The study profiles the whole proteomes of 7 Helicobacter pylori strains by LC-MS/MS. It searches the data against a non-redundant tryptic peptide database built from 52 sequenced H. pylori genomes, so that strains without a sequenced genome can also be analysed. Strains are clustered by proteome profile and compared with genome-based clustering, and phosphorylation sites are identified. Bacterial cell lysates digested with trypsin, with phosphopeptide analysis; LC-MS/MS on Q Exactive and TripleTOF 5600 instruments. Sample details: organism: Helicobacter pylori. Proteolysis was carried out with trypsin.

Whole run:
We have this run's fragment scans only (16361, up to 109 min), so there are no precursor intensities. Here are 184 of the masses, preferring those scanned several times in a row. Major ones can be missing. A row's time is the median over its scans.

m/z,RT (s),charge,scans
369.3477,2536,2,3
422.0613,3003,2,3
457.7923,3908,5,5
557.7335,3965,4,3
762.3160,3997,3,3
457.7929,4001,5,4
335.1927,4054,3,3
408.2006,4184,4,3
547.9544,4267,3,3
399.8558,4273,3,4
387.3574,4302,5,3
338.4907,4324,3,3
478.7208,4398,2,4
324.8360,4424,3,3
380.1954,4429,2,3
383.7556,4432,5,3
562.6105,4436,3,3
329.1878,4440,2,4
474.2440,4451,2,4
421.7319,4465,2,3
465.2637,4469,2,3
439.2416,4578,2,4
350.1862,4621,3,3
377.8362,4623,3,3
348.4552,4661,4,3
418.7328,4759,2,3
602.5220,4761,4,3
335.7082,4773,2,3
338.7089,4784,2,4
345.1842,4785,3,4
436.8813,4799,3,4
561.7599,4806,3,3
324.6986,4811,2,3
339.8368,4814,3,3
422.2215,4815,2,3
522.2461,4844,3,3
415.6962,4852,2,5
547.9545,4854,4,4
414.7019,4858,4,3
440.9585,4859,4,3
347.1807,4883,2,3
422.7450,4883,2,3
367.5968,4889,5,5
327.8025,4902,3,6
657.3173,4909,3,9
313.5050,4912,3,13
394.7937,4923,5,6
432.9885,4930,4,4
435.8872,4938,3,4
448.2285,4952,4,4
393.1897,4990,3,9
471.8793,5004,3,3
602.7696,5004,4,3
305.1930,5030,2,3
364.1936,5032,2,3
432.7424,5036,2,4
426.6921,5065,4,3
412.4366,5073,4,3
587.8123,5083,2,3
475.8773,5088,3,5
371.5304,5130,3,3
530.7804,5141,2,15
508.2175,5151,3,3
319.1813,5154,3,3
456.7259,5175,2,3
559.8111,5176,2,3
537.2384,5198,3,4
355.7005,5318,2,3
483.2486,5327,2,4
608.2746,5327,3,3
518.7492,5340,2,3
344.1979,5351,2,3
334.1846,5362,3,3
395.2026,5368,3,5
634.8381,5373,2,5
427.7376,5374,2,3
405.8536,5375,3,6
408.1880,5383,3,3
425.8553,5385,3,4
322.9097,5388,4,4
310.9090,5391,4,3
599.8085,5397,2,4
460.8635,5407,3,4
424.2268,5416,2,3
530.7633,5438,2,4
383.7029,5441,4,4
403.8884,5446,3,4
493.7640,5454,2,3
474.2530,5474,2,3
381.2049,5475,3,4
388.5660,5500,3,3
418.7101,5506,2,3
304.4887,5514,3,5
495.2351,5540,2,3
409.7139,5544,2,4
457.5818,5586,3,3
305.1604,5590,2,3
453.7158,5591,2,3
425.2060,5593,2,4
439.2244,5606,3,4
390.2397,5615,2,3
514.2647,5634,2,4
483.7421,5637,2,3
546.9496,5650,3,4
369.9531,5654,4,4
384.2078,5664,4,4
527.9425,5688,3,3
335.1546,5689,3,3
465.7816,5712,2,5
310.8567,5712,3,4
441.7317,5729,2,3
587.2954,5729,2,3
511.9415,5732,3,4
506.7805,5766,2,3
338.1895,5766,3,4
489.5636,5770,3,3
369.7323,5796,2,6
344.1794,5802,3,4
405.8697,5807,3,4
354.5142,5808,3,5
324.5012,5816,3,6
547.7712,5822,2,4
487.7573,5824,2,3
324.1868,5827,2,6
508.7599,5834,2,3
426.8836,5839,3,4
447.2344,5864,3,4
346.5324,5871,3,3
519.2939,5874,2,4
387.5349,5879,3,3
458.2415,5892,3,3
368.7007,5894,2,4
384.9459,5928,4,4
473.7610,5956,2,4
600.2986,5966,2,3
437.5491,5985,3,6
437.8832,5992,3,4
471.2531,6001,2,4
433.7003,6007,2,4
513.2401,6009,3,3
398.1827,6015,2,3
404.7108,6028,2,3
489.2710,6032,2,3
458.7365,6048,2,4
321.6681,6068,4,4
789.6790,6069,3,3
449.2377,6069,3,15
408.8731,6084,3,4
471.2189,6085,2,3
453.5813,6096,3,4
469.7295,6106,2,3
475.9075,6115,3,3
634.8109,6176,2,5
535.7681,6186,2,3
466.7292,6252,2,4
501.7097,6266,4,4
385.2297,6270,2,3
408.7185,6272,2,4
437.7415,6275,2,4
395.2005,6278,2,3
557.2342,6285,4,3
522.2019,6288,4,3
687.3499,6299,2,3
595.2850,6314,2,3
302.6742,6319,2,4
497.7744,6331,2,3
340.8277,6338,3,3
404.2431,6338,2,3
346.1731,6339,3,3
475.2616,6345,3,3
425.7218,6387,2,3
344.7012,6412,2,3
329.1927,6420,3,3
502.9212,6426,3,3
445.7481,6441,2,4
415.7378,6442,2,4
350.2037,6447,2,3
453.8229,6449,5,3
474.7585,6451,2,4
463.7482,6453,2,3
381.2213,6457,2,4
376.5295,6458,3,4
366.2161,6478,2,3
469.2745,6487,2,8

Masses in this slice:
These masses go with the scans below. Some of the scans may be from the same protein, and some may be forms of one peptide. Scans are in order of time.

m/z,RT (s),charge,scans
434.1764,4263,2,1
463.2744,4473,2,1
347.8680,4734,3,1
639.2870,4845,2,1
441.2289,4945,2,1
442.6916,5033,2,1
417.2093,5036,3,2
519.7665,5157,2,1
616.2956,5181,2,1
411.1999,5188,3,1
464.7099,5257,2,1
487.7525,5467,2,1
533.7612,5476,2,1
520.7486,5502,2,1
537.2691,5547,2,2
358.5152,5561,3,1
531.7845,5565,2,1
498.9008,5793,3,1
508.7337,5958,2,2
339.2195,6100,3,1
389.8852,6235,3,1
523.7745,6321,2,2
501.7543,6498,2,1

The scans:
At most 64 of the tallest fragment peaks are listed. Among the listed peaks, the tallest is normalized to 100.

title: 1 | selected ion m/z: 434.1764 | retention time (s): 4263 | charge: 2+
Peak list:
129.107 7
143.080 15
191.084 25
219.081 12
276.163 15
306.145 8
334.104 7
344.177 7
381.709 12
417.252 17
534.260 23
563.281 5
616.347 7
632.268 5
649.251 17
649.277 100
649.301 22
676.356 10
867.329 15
Proposed peptide: SMDEETR
Certainty: 0.80
Marked peaks: 649.277 -> y5, 191.084 -> a2, 534.260 -> y4, 276.163 -> y2, 219.081 -> b2, 334.104 -> b3

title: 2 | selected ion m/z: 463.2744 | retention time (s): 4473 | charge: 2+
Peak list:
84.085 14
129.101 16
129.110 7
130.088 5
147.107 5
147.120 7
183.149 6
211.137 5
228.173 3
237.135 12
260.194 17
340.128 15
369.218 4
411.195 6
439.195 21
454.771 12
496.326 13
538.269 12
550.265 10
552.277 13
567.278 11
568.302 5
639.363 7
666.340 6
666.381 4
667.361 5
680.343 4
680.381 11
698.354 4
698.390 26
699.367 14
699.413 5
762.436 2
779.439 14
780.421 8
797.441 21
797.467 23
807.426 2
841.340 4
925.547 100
Proposed peptide: KVSDHVLK
Certainty: 0.99
Marked peaks: 925.547 -> precursor, 698.390 -> y6, 439.195 -> internal-VSDH, 797.441 -> y7, 260.194 -> y2, 129.101 -> y1-H2O, 779.439 -> b7, 496.326 -> y4, 454.771 -> precursor-NH3^2, 680.381 -> y6-H2O, 567.278 -> b5, 550.265 -> b5-NH3, 780.421 -> y7-NH3, 130.088 -> y1-NH3, 228.173 -> b2

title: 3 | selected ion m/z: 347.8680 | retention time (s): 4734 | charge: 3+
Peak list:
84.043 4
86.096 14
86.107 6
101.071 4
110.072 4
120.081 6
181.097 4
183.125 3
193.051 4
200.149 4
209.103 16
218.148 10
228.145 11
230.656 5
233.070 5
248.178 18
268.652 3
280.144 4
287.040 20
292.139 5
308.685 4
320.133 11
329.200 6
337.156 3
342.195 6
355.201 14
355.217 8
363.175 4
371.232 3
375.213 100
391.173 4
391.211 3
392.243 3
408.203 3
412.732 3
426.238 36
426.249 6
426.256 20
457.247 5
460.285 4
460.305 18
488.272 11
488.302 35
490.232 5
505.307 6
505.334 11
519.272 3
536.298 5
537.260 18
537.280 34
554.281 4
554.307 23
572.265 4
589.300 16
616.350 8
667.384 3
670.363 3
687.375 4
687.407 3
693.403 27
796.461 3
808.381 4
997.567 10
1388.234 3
Proposed peptide: RAFIQAHAK
Certainty: 0.99
Marked peaks: 375.213 -> b3, 488.302 -> b4, 537.280 -> y5-NH3, 554.307 -> y5, 460.305 -> a4, 209.103 -> internal-AH, 86.096 -> imm(L/I), 228.145 -> b2, 218.148 -> y2, 616.350 -> b5, 426.249 -> y4, 120.081 -> imm(F), 342.195 -> precursor-NH3^3, 110.072 -> imm(H), 308.685 -> b5^2, 101.071 -> imm(Q), 200.149 -> a2, 687.407 -> b6, 412.732 -> b7^2, 408.203 -> internal-QAHA, 667.384 -> y6, 670.363 -> b6-NH3

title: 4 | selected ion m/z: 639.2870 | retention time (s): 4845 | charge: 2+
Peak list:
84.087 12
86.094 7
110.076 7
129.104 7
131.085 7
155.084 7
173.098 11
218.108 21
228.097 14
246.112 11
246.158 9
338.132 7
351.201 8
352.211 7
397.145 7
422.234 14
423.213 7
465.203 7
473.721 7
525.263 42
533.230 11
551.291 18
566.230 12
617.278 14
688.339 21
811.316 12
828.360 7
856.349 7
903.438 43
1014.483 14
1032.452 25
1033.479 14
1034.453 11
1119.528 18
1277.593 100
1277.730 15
Proposed peptide: (+57.02)-TSEGGTHEAGFK
Certainty: 0.85
Marked peaks: 903.438 -> y9, 688.339 -> y6, 551.291 -> y5, 1119.528 -> y11, 1014.483 -> y10-H2O, 228.097 -> b2-H2O, 422.234 -> y4, 566.230 -> b11^2, 246.112 -> b2, 351.201 -> y3, 129.104 -> y1-H2O, 856.349 -> b8

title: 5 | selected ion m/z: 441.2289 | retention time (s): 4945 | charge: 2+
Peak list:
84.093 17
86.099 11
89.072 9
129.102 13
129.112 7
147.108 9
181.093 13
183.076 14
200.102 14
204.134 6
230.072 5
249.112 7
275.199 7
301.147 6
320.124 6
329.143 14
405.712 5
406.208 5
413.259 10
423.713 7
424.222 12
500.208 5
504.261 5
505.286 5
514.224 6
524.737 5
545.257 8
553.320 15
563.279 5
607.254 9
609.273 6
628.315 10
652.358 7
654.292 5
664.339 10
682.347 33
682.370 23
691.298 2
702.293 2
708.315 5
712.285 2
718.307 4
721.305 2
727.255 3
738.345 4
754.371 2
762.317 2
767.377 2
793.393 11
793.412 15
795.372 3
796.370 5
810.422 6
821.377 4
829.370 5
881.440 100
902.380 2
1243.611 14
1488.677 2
Proposed peptide: AQEFMKK
Certainty: 0.95
Marked peaks: 682.370 -> y5, 553.320 -> y4, 329.143 -> b3, 200.102 -> b2, 183.076 -> b2-NH3, 129.102 -> y1-H2O, 793.393 -> y6-NH3, 664.339 -> y5-H2O, 607.254 -> b5, 810.422 -> y6, 301.147 -> a3, 405.712 -> y6^2

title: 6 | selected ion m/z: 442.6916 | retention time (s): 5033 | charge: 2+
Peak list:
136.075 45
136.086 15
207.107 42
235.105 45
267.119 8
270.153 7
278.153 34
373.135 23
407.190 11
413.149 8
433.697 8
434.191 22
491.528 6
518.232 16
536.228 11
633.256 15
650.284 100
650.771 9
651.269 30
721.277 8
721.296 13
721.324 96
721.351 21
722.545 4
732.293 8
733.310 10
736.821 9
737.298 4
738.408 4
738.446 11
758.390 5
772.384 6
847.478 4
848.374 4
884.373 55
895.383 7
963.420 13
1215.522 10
Proposed peptide: YANEEMK
Certainty: 0.99
Marked peaks: 650.284 -> y5, 721.324 -> y6, 884.373 -> precursor, 235.105 -> b2, 136.075 -> imm(Y), 278.153 -> y2, 373.135 -> internal-NEE, 518.232 -> y4-H2O, 633.256 -> y5-NH3, 407.190 -> y3, 536.228 -> y4, 433.697 -> precursor-H2O^2

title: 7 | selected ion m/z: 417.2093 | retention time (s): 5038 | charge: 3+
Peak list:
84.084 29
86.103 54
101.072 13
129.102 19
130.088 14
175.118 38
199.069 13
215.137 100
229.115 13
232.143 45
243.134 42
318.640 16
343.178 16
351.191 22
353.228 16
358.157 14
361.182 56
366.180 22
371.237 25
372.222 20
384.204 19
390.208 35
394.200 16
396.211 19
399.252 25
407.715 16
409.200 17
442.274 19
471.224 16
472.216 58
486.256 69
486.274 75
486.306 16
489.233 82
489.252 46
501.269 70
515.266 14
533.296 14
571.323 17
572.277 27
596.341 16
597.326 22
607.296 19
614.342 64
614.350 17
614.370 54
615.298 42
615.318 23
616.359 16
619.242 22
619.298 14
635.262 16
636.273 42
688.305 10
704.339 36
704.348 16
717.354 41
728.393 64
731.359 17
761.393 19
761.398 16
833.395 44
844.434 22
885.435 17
Proposed peptide: KTAAELM(+15.99)QEGR
Certainty: 0.99
Marked peaks: 489.233 -> y4, 501.269 -> b5, 472.216 -> y4-NH3, 361.182 -> y3, 232.143 -> y2, 636.273 -> y5, 175.118 -> y1, 572.277 -> y5-CH4SO, 366.180 -> y6-H2O^2, 619.242 -> y5-NH3, 597.326 -> b6-NH3, 372.222 -> b4, 761.393 -> b7, 614.350 -> b6, 885.435 -> y8-CH4SO, 596.341 -> b6-H2O, 318.640 -> y5^2, 471.224 -> y4-H2O, 101.072 -> imm(Q)

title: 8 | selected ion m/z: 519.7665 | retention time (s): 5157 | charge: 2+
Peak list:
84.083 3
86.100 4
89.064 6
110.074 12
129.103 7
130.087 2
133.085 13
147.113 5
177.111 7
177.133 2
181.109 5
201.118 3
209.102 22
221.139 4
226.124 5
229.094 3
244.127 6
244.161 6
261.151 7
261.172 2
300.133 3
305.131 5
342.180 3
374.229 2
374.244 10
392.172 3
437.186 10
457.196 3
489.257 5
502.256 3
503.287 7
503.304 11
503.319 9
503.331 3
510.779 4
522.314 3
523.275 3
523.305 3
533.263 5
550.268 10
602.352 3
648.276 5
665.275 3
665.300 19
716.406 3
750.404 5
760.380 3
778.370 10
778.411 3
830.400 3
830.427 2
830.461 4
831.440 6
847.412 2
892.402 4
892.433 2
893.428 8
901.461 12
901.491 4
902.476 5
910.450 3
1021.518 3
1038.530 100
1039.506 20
Proposed peptide: HANNIDLNK
Certainty: 0.99
Marked peaks: 1038.530 -> precursor, 209.102 -> b2, 665.300 -> b6, 110.074 -> imm(H), 901.461 -> y8, 778.370 -> b7, 550.268 -> b5, 374.244 -> y3, 437.186 -> b4, 129.103 -> y1-H2O, 261.151 -> y2, 244.127 -> y2-NH3, 305.131 -> b3-H2O, 648.276 -> b6-NH3, 181.109 -> a2, 489.257 -> y4, 147.113 -> y1, 602.352 -> y5, 760.380 -> b7-H2O, 716.406 -> y6, 130.087 -> y1-NH3, 830.427 -> y7, 892.433 -> b8

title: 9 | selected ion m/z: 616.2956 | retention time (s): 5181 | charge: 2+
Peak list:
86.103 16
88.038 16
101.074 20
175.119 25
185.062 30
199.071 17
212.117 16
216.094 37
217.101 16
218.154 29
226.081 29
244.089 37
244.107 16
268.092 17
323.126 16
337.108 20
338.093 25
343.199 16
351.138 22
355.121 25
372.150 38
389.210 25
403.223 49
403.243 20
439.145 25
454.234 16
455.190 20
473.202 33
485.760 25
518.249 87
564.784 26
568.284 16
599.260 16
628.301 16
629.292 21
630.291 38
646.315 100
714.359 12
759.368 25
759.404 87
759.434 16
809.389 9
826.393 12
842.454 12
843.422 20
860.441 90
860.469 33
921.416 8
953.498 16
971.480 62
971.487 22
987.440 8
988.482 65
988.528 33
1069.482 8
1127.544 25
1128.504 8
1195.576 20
Proposed peptide: NEQTLQDANAK
Certainty: 0.99
Marked peaks: 646.315 -> y6, 860.441 -> y8, 518.249 -> y5, 759.404 -> y7, 971.480 -> y9-NH3, 403.223 -> y4, 372.150 -> b3, 216.094 -> a2, 244.089 -> b2, 473.202 -> b4, 218.154 -> y2, 226.081 -> b2-H2O, 355.121 -> b3-NH3, 485.760 -> y9-H2O^2, 629.292 -> y6-NH3, 455.190 -> b4-H2O, 843.422 -> y8-NH3, 88.038 -> imm(D), 343.199 -> internal-QTL, 568.284 -> b5-H2O, 628.301 -> y6-H2O

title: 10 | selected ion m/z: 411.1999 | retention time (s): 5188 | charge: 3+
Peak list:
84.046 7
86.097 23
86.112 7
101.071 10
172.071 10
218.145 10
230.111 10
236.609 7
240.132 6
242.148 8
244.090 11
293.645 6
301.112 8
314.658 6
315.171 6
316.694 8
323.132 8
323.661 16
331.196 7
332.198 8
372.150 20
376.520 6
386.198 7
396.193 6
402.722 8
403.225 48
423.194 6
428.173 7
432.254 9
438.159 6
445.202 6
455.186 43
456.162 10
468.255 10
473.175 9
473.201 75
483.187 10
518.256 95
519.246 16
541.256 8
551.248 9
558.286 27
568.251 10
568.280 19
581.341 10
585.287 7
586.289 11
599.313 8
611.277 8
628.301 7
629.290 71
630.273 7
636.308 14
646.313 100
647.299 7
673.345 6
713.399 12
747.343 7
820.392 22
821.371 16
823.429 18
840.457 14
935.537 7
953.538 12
Same neutral mass as scan 9, at another charge and at about the same time. Shared peaks include that scan's b2, b3, b4, y4, y5 and y6.
Proposed peptide: NEQTLQDANAK
Certainty: 0.99
Marked peaks: 646.313 -> y6, 518.256 -> y5, 473.201 -> b4, 629.290 -> y6-NH3, 403.225 -> y4, 455.186 -> b4-H2O, 558.286 -> a5, 86.097 -> imm(L/I), 372.150 -> b3, 568.280 -> b5-H2O, 323.661 -> y6^2, 586.289 -> b5, 244.090 -> b2, 230.111 -> internal-QT, 101.071 -> imm(Q), 301.112 -> internal-DAN, 332.198 -> y3, 242.148 -> internal-LQ, 386.198 -> y4-NH3, 628.301 -> y6-H2O, 315.171 -> y3-NH3, 314.658 -> y6-H2O^2, 445.202 -> a4

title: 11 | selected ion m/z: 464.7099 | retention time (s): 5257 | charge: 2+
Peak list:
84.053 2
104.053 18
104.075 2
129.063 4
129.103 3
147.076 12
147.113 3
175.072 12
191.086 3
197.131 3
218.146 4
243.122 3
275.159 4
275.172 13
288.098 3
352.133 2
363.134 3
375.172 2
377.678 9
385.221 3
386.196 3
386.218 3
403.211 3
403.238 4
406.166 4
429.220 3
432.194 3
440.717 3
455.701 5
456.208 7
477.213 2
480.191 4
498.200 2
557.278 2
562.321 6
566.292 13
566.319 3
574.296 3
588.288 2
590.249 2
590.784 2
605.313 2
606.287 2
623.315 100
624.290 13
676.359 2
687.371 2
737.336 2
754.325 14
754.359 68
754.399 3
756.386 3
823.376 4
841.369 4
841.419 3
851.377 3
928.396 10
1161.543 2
Proposed peptide: SSMGYQGAK
Certainty: 0.99
Marked peaks: 623.315 -> y6, 754.359 -> y7, 104.053 -> imm(M), 566.292 -> y5, 275.172 -> y3, 147.076 -> a2, 175.072 -> b2, 377.678 -> y7^2, 456.208 -> precursor-NH3^2, 455.701 -> precursor-H2O^2, 218.146 -> y2, 480.191 -> internal-MGYQ, 823.376 -> y8-H2O, 288.098 -> b3-H2O, 129.103 -> y1-H2O, 147.113 -> y1, 385.221 -> y4-H2O, 386.196 -> y4-NH3, 363.134 -> b4, 352.133 -> internal-MGY, 737.336 -> y7-NH3, 606.287 -> y6-NH3

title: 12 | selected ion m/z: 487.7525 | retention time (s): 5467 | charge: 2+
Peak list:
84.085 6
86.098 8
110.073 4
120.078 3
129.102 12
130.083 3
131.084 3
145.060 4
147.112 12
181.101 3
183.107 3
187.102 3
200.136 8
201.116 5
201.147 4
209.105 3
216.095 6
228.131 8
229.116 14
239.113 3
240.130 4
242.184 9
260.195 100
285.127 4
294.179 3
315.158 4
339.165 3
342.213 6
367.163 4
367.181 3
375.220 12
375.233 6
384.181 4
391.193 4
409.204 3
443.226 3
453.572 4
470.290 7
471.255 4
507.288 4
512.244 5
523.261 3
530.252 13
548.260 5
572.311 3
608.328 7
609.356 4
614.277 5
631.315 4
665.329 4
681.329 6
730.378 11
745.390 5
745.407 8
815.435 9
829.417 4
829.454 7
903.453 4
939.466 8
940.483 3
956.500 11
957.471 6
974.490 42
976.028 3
Proposed peptide: ASAHTVNFK
Certainty: 0.90
Marked peaks: 147.112 -> y1, 129.102 -> y1-H2O, 745.407 -> y6, 608.328 -> y5, 681.329 -> b7, 903.453 -> y8, 110.073 -> imm(H), 507.288 -> y4, 391.193 -> y3-NH3, 120.078 -> imm(F), 130.083 -> y1-NH3, 294.179 -> y2, 443.226 -> y8-H2O^2

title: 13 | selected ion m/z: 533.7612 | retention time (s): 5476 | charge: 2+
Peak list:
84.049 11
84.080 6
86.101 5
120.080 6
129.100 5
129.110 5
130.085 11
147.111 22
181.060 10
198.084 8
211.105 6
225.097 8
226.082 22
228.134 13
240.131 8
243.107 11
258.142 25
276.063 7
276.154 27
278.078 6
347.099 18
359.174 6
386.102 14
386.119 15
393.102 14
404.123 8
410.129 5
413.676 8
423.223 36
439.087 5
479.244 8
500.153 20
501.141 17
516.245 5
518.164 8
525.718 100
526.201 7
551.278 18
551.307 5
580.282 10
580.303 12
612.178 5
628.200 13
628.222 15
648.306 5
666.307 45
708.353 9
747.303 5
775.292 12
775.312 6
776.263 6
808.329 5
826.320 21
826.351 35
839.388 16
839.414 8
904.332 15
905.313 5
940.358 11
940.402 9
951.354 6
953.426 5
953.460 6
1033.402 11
Proposed peptide: LNMQTSSASK
Certainty: 0.90
Marked peaks: 147.111 -> y1, 839.388 -> y8, 228.134 -> b2, 580.303 -> y6, 130.085 -> y1-NH3, 708.353 -> y7, 240.131 -> y5^2, 479.244 -> y5, 359.174 -> b3, 84.080 -> imm(K-NH3), 211.105 -> b2-NH3, 953.426 -> y9
Apparently also in the isolation window: QNC(+57.02)DQFEK/2 at m/z 534.72, with 243.107 -> b2, 276.154 -> y2, 423.223 -> y3, 518.164 -> b4, 551.278 -> y4, 666.307 -> y5

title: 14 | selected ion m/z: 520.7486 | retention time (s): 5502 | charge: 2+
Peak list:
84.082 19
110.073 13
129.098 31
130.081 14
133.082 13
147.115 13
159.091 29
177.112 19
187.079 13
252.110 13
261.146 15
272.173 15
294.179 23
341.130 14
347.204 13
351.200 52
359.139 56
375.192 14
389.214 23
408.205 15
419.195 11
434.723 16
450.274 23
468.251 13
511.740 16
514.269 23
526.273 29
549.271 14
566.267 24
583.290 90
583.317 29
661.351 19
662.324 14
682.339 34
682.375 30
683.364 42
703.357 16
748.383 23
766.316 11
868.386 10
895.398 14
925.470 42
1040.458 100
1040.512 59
Proposed peptide: DGWVGHNQK
Certainty: 0.90
Marked peaks: 583.290 -> y5, 359.139 -> b3, 925.470 -> y8, 682.375 -> y6, 159.091 -> imm(W), 526.273 -> y4, 566.267 -> y5-NH3, 389.214 -> y3, 84.082 -> imm(K-NH3), 434.723 -> y7^2, 511.740 -> precursor-H2O^2, 341.130 -> b3-H2O, 110.073 -> imm(H), 147.115 -> y1, 766.316 -> b7

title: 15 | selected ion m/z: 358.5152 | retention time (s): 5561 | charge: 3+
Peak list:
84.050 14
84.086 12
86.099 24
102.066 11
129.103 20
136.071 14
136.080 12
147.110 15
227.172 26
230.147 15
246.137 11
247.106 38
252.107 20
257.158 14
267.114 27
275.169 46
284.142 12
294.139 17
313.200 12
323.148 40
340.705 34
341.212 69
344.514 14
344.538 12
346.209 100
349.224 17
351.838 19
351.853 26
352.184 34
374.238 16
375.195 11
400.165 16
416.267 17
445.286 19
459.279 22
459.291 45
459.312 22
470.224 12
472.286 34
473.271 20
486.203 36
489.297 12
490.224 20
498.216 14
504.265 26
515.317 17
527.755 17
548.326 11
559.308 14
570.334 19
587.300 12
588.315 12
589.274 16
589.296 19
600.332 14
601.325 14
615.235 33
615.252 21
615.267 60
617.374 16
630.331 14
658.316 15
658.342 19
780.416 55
Proposed peptide: NHAYEIAQK
Certainty: 0.99
Marked peaks: 346.209 -> y3, 275.169 -> y2, 459.291 -> y4, 323.148 -> b3, 486.203 -> b4, 86.099 -> imm(L/I), 615.252 -> b5, 252.107 -> b2, 129.103 -> y1-H2O, 570.334 -> y5-H2O, 230.147 -> y4^2, 147.110 -> y1, 257.158 -> y2-H2O

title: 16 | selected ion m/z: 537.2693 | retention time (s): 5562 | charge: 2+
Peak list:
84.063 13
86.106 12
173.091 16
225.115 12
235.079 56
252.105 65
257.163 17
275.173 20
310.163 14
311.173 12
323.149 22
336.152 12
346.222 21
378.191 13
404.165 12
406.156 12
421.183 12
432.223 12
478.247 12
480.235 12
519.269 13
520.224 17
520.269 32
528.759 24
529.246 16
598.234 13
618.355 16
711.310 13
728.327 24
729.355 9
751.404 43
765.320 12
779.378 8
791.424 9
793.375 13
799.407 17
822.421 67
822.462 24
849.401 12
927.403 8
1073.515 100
Same neutral mass as scan 15, at another charge and at about the same time. Recurring here: that scan's b2, b3 and y2.
Proposed peptide: NHAYEIAQK
Certainty: 0.95
Marked peaks: 822.421 -> y7, 252.105 -> b2, 235.079 -> b2-NH3, 751.404 -> y6, 528.759 -> precursor-NH3^2, 728.327 -> b6, 323.149 -> b3, 275.173 -> y2, 598.234 -> b5-NH3, 711.310 -> b6-NH3

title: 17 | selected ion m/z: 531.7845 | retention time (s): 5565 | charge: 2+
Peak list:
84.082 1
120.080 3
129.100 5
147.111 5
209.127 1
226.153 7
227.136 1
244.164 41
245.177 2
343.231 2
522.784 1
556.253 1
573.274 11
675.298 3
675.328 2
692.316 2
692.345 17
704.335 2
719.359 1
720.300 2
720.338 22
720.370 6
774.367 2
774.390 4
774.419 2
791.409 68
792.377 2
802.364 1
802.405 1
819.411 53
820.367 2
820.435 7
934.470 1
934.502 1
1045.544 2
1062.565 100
Proposed peptide: RTNSGGFVPK
Certainty: 0.90
Marked peaks: 1062.565 -> precursor, 791.409 -> a8, 819.411 -> b8, 244.164 -> y2, 720.338 -> b7, 692.345 -> a7, 573.274 -> b6, 226.153 -> y2-H2O, 147.111 -> y1, 120.080 -> imm(F), 343.231 -> y3, 556.253 -> b6-NH3, 227.136 -> y2-NH3, 522.784 -> precursor-H2O^2, 802.364 -> b8-NH3

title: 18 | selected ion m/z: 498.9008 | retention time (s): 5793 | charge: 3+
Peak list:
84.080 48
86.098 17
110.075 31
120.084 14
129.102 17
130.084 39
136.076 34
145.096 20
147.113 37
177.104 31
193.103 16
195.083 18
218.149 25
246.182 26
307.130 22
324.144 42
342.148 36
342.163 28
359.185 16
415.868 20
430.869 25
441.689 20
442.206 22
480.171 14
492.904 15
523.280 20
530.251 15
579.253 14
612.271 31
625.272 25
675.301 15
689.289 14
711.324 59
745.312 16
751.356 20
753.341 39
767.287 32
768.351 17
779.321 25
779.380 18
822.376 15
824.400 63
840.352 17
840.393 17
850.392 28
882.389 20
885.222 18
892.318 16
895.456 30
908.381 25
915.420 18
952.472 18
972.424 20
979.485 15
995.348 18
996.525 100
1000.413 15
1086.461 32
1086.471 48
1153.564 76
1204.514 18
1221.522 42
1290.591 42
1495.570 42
Proposed peptide: GFHGAK(+57.02)SDDNYVK
Certainty: 0.55
Not ruled out: (+57.02)-GFHGAKSDDNYVK, 0.05; GFH(+57.02)GAKSDDNYVK, 0.05
Positional isomers that this scan does not fully resolve.
Marked peaks under the best match: 1153.564 -> y10, 84.080 -> imm(K-NH3), 324.144 -> b3-H2O, 1290.591 -> y11, 753.341 -> y6, 130.084 -> y1-NH3, 147.113 -> y1, 136.076 -> imm(Y), 1086.461 -> b10, 177.104 -> a2, 342.163 -> b3, 246.182 -> y2, 625.272 -> b11^2, 972.424 -> b9, 523.280 -> y4, 129.102 -> y1-H2O, 840.352 -> b8-NH3, 492.904 -> precursor-H2O^3, 822.376 -> y7-H2O, 120.084 -> imm(F)

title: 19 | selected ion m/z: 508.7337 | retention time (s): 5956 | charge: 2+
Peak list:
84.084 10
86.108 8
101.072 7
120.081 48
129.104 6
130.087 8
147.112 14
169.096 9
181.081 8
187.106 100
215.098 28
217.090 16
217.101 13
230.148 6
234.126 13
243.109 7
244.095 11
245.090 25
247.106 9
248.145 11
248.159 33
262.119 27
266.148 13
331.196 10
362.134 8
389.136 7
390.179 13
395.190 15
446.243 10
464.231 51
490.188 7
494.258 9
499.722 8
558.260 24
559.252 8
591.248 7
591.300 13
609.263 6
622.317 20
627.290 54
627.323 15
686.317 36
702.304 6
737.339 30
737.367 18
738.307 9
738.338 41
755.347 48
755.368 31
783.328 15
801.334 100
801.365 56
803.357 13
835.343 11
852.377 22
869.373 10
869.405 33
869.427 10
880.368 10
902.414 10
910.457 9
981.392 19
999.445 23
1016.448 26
Proposed peptide: FNQYSETK
Certainty: 0.99
Marked peaks: 627.290 -> y5, 464.231 -> y4, 755.347 -> y6, 120.081 -> imm(F), 738.338 -> y6-NH3, 248.159 -> y2, 869.405 -> y7, 737.339 -> y6-H2O, 262.119 -> b2, 245.090 -> b2-NH3, 852.377 -> y7-NH3, 147.112 -> y1, 234.126 -> a2, 390.179 -> b3, 130.087 -> y1-NH3, 101.072 -> imm(Q), 230.148 -> y2-H2O

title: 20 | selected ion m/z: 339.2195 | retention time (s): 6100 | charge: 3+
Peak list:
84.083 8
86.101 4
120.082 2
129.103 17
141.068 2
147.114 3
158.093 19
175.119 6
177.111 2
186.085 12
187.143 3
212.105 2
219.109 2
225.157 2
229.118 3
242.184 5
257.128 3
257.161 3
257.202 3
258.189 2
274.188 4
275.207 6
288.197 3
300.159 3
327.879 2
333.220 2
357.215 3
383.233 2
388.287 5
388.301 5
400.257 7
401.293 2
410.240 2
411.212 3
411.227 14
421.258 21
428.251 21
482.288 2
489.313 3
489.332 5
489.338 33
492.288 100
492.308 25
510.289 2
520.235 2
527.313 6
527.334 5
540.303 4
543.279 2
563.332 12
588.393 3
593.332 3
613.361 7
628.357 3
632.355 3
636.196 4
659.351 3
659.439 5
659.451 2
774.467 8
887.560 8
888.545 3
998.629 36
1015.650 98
Proposed peptide: KLDAVTLKK
Certainty: 0.99
Marked peaks: 1015.650 -> precursor, 489.338 -> y4, 428.251 -> b4, 129.103 -> y1-H2O, 411.227 -> b4-NH3, 887.560 -> y8, 774.467 -> y7, 400.257 -> a4, 527.313 -> b5, 275.207 -> y2, 242.184 -> b2, 388.287 -> y3, 628.357 -> b6, 147.114 -> y1, 357.215 -> b3, 333.220 -> precursor-H2O^3, 225.157 -> b2-NH3, 510.289 -> b5-NH3, 410.240 -> b4-H2O, 659.451 -> y6

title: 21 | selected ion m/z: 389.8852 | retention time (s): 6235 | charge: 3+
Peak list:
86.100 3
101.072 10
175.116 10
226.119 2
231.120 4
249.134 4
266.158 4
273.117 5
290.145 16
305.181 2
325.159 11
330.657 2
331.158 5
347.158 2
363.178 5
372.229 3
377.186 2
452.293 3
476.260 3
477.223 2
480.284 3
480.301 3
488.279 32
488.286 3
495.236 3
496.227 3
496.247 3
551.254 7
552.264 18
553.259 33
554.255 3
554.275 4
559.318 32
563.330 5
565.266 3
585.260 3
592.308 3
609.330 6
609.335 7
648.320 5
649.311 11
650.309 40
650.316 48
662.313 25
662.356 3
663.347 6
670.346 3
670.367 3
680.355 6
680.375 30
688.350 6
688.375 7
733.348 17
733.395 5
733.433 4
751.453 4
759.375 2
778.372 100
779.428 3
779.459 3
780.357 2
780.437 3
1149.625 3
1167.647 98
Proposed peptide: KHTIEAVVDR
Certainty: 0.99
Marked peaks: 1167.647 -> precursor, 559.318 -> y5, 680.375 -> b6, 290.145 -> y2, 175.116 -> y1, 609.335 -> b5, 663.347 -> b6-NH3, 688.350 -> y6, 273.117 -> y2-NH3, 266.158 -> b2, 249.134 -> b2-NH3, 452.293 -> a4, 592.308 -> b5-NH3, 480.301 -> b4, 662.356 -> b6-H2O, 488.286 -> y4, 779.428 -> b7, 670.346 -> y6-H2O

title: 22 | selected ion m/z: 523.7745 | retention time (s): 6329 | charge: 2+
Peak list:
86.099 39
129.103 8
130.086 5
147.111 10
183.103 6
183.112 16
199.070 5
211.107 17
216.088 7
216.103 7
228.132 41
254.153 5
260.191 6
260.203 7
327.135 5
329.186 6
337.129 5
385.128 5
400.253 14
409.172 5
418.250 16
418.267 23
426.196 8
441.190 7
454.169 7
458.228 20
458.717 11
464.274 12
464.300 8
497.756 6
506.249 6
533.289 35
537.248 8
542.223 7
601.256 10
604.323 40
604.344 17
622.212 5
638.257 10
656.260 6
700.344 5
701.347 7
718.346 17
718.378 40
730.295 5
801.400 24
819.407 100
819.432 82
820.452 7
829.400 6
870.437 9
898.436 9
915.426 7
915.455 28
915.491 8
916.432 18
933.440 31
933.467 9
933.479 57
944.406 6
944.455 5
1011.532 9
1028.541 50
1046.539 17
Proposed peptide: INTNADGTIK
Certainty: 0.55
Not ruled out: LNTNADGTIK, 0.35; LNTNADGTLK, 0.05
Mass alone cannot separate the I and L versions.
Marked peaks under the best match: 819.432 -> y8, 228.132 -> b2, 604.323 -> y6, 718.378 -> y7, 86.099 -> imm(L/I), 533.289 -> y5, 915.455 -> y9-H2O, 801.400 -> y8-H2O, 418.267 -> y4, 458.228 -> y9-H2O^2, 916.432 -> y9-NH3, 211.107 -> b2-NH3, 400.253 -> y4-H2O, 458.717 -> y9-NH3^2, 147.111 -> y1, 933.467 -> y9, 129.103 -> y1-H2O, 426.196 -> b4-NH3, 701.347 -> y7-NH3, 329.186 -> b3, 130.086 -> y1-NH3

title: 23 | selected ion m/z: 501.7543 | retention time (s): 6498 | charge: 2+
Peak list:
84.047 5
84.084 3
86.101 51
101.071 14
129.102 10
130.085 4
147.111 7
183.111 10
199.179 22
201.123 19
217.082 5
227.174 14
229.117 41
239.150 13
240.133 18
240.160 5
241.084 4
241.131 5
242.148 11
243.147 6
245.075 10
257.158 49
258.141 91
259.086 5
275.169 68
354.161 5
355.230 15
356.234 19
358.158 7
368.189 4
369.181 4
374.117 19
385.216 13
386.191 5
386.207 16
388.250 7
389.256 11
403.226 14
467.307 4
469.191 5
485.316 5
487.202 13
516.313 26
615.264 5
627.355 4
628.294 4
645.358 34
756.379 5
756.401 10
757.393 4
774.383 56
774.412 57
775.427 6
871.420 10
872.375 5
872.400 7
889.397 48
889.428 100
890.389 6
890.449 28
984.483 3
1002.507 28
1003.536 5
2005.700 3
Proposed peptide: IDEELQQK
Certainty: 0.99
Marked peaks: 889.428 -> y7, 258.141 -> y2-NH3, 275.169 -> y2, 774.412 -> y6, 257.158 -> y2-H2O, 229.117 -> b2, 645.358 -> y5, 1002.507 -> precursor, 516.313 -> y4, 201.123 -> a2, 374.117 -> internal-DEE, 386.207 -> y3-NH3, 101.071 -> imm(Q), 403.226 -> y3, 487.202 -> b4, 385.216 -> y3-H2O, 242.148 -> internal-LQ, 245.075 -> internal-DE, 871.420 -> y7-H2O, 129.102 -> y1-H2O, 147.111 -> y1, 872.400 -> y7-NH3, 358.158 -> b3, 217.082 -> internal-DE-CO, 756.379 -> y6-H2O, 469.191 -> b4-H2O, 130.085 -> y1-NH3, 627.355 -> y5-H2O

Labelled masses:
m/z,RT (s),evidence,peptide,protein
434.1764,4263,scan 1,SMDEETR (uncertain),"gyrB, if the peptide is right"
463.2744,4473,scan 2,KVSDHVLK,Outer membrane protein (A0A377IRA1)
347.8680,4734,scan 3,RAFIQAHAK,gyrB
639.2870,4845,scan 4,(+57.02)-TSEGGTHEAGFK,gyrB
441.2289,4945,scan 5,AQEFMKK,atpG
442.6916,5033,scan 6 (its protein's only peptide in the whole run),YANEEMK,purB (rests on one peptide)
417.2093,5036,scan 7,KTAAELM(+15.99)QEGR,ureA
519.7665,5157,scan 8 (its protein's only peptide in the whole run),HANNIDLNK,nudA (rests on one peptide)
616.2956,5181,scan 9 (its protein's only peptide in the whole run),NEQTLQDANAK,a variant or close relative of C4-type zinc ribbon domain-containing protein (A0ABD7CCL2) (rests on one peptide)
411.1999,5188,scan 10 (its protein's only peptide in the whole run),NEQTLQDANAK,a variant or close relative of C4-type zinc ribbon domain-containing protein (A0ABD7CCL2) (rests on one peptide)
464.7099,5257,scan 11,SSMGYQGAK,guaB
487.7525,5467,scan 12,ASAHTVNFK,vacA
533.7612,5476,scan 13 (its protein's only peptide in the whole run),LNMQTSSASK,pyrB (rests on one peptide)
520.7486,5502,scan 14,DGWVGHNQK,Type I restriction enzyme endonuclease subunit (A0ABD4B6H5)
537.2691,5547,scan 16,NHAYEIAQK,purD
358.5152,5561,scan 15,NHAYEIAQK,purD
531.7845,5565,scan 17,RTNSGGFVPK,Neuraminyllactose-binding hemagglutinin (A0A7K1P149)
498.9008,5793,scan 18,GFHGAK(+57.02)SDDNYVK (uncertain),"ureA, if the peptide is right"
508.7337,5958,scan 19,FNQYSETK,Sodium:calcium antiporter (A0ABD7CBC3)
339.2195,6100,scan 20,KLDAVTLKK,Sodium:calcium antiporter (A0ABD7CBC3)
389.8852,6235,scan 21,KHTIEAVVDR,uvrA
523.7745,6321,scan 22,INTNADGTIK (I or L uncertain),vacA
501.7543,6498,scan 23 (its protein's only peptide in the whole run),IDEELQQK,DUF2018 family protein (A0A1Q9JB95) (rests on one peptide)

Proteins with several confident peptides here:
- Scans 3 and 4: 2 peptides of DNA gyrase subunit B (gyrB, P55992). These scans cover residues 275-286 and 758-766 of its 773 residues. Scan 1 may belong here too.
- Scans 12 and 22: 2 peptides of Vacuolating cytotoxin autotransporter (vacA, Q60FM8). These scans cover residues 403-412 and 507-515 of its 1296 residues.
- Scans 19 and 20: 2 peptides of Sodium:calcium antiporter (HGK51_00605, A0ABD7CBC3). These scans cover residues 64-71 and 174-182 of its 289 residues.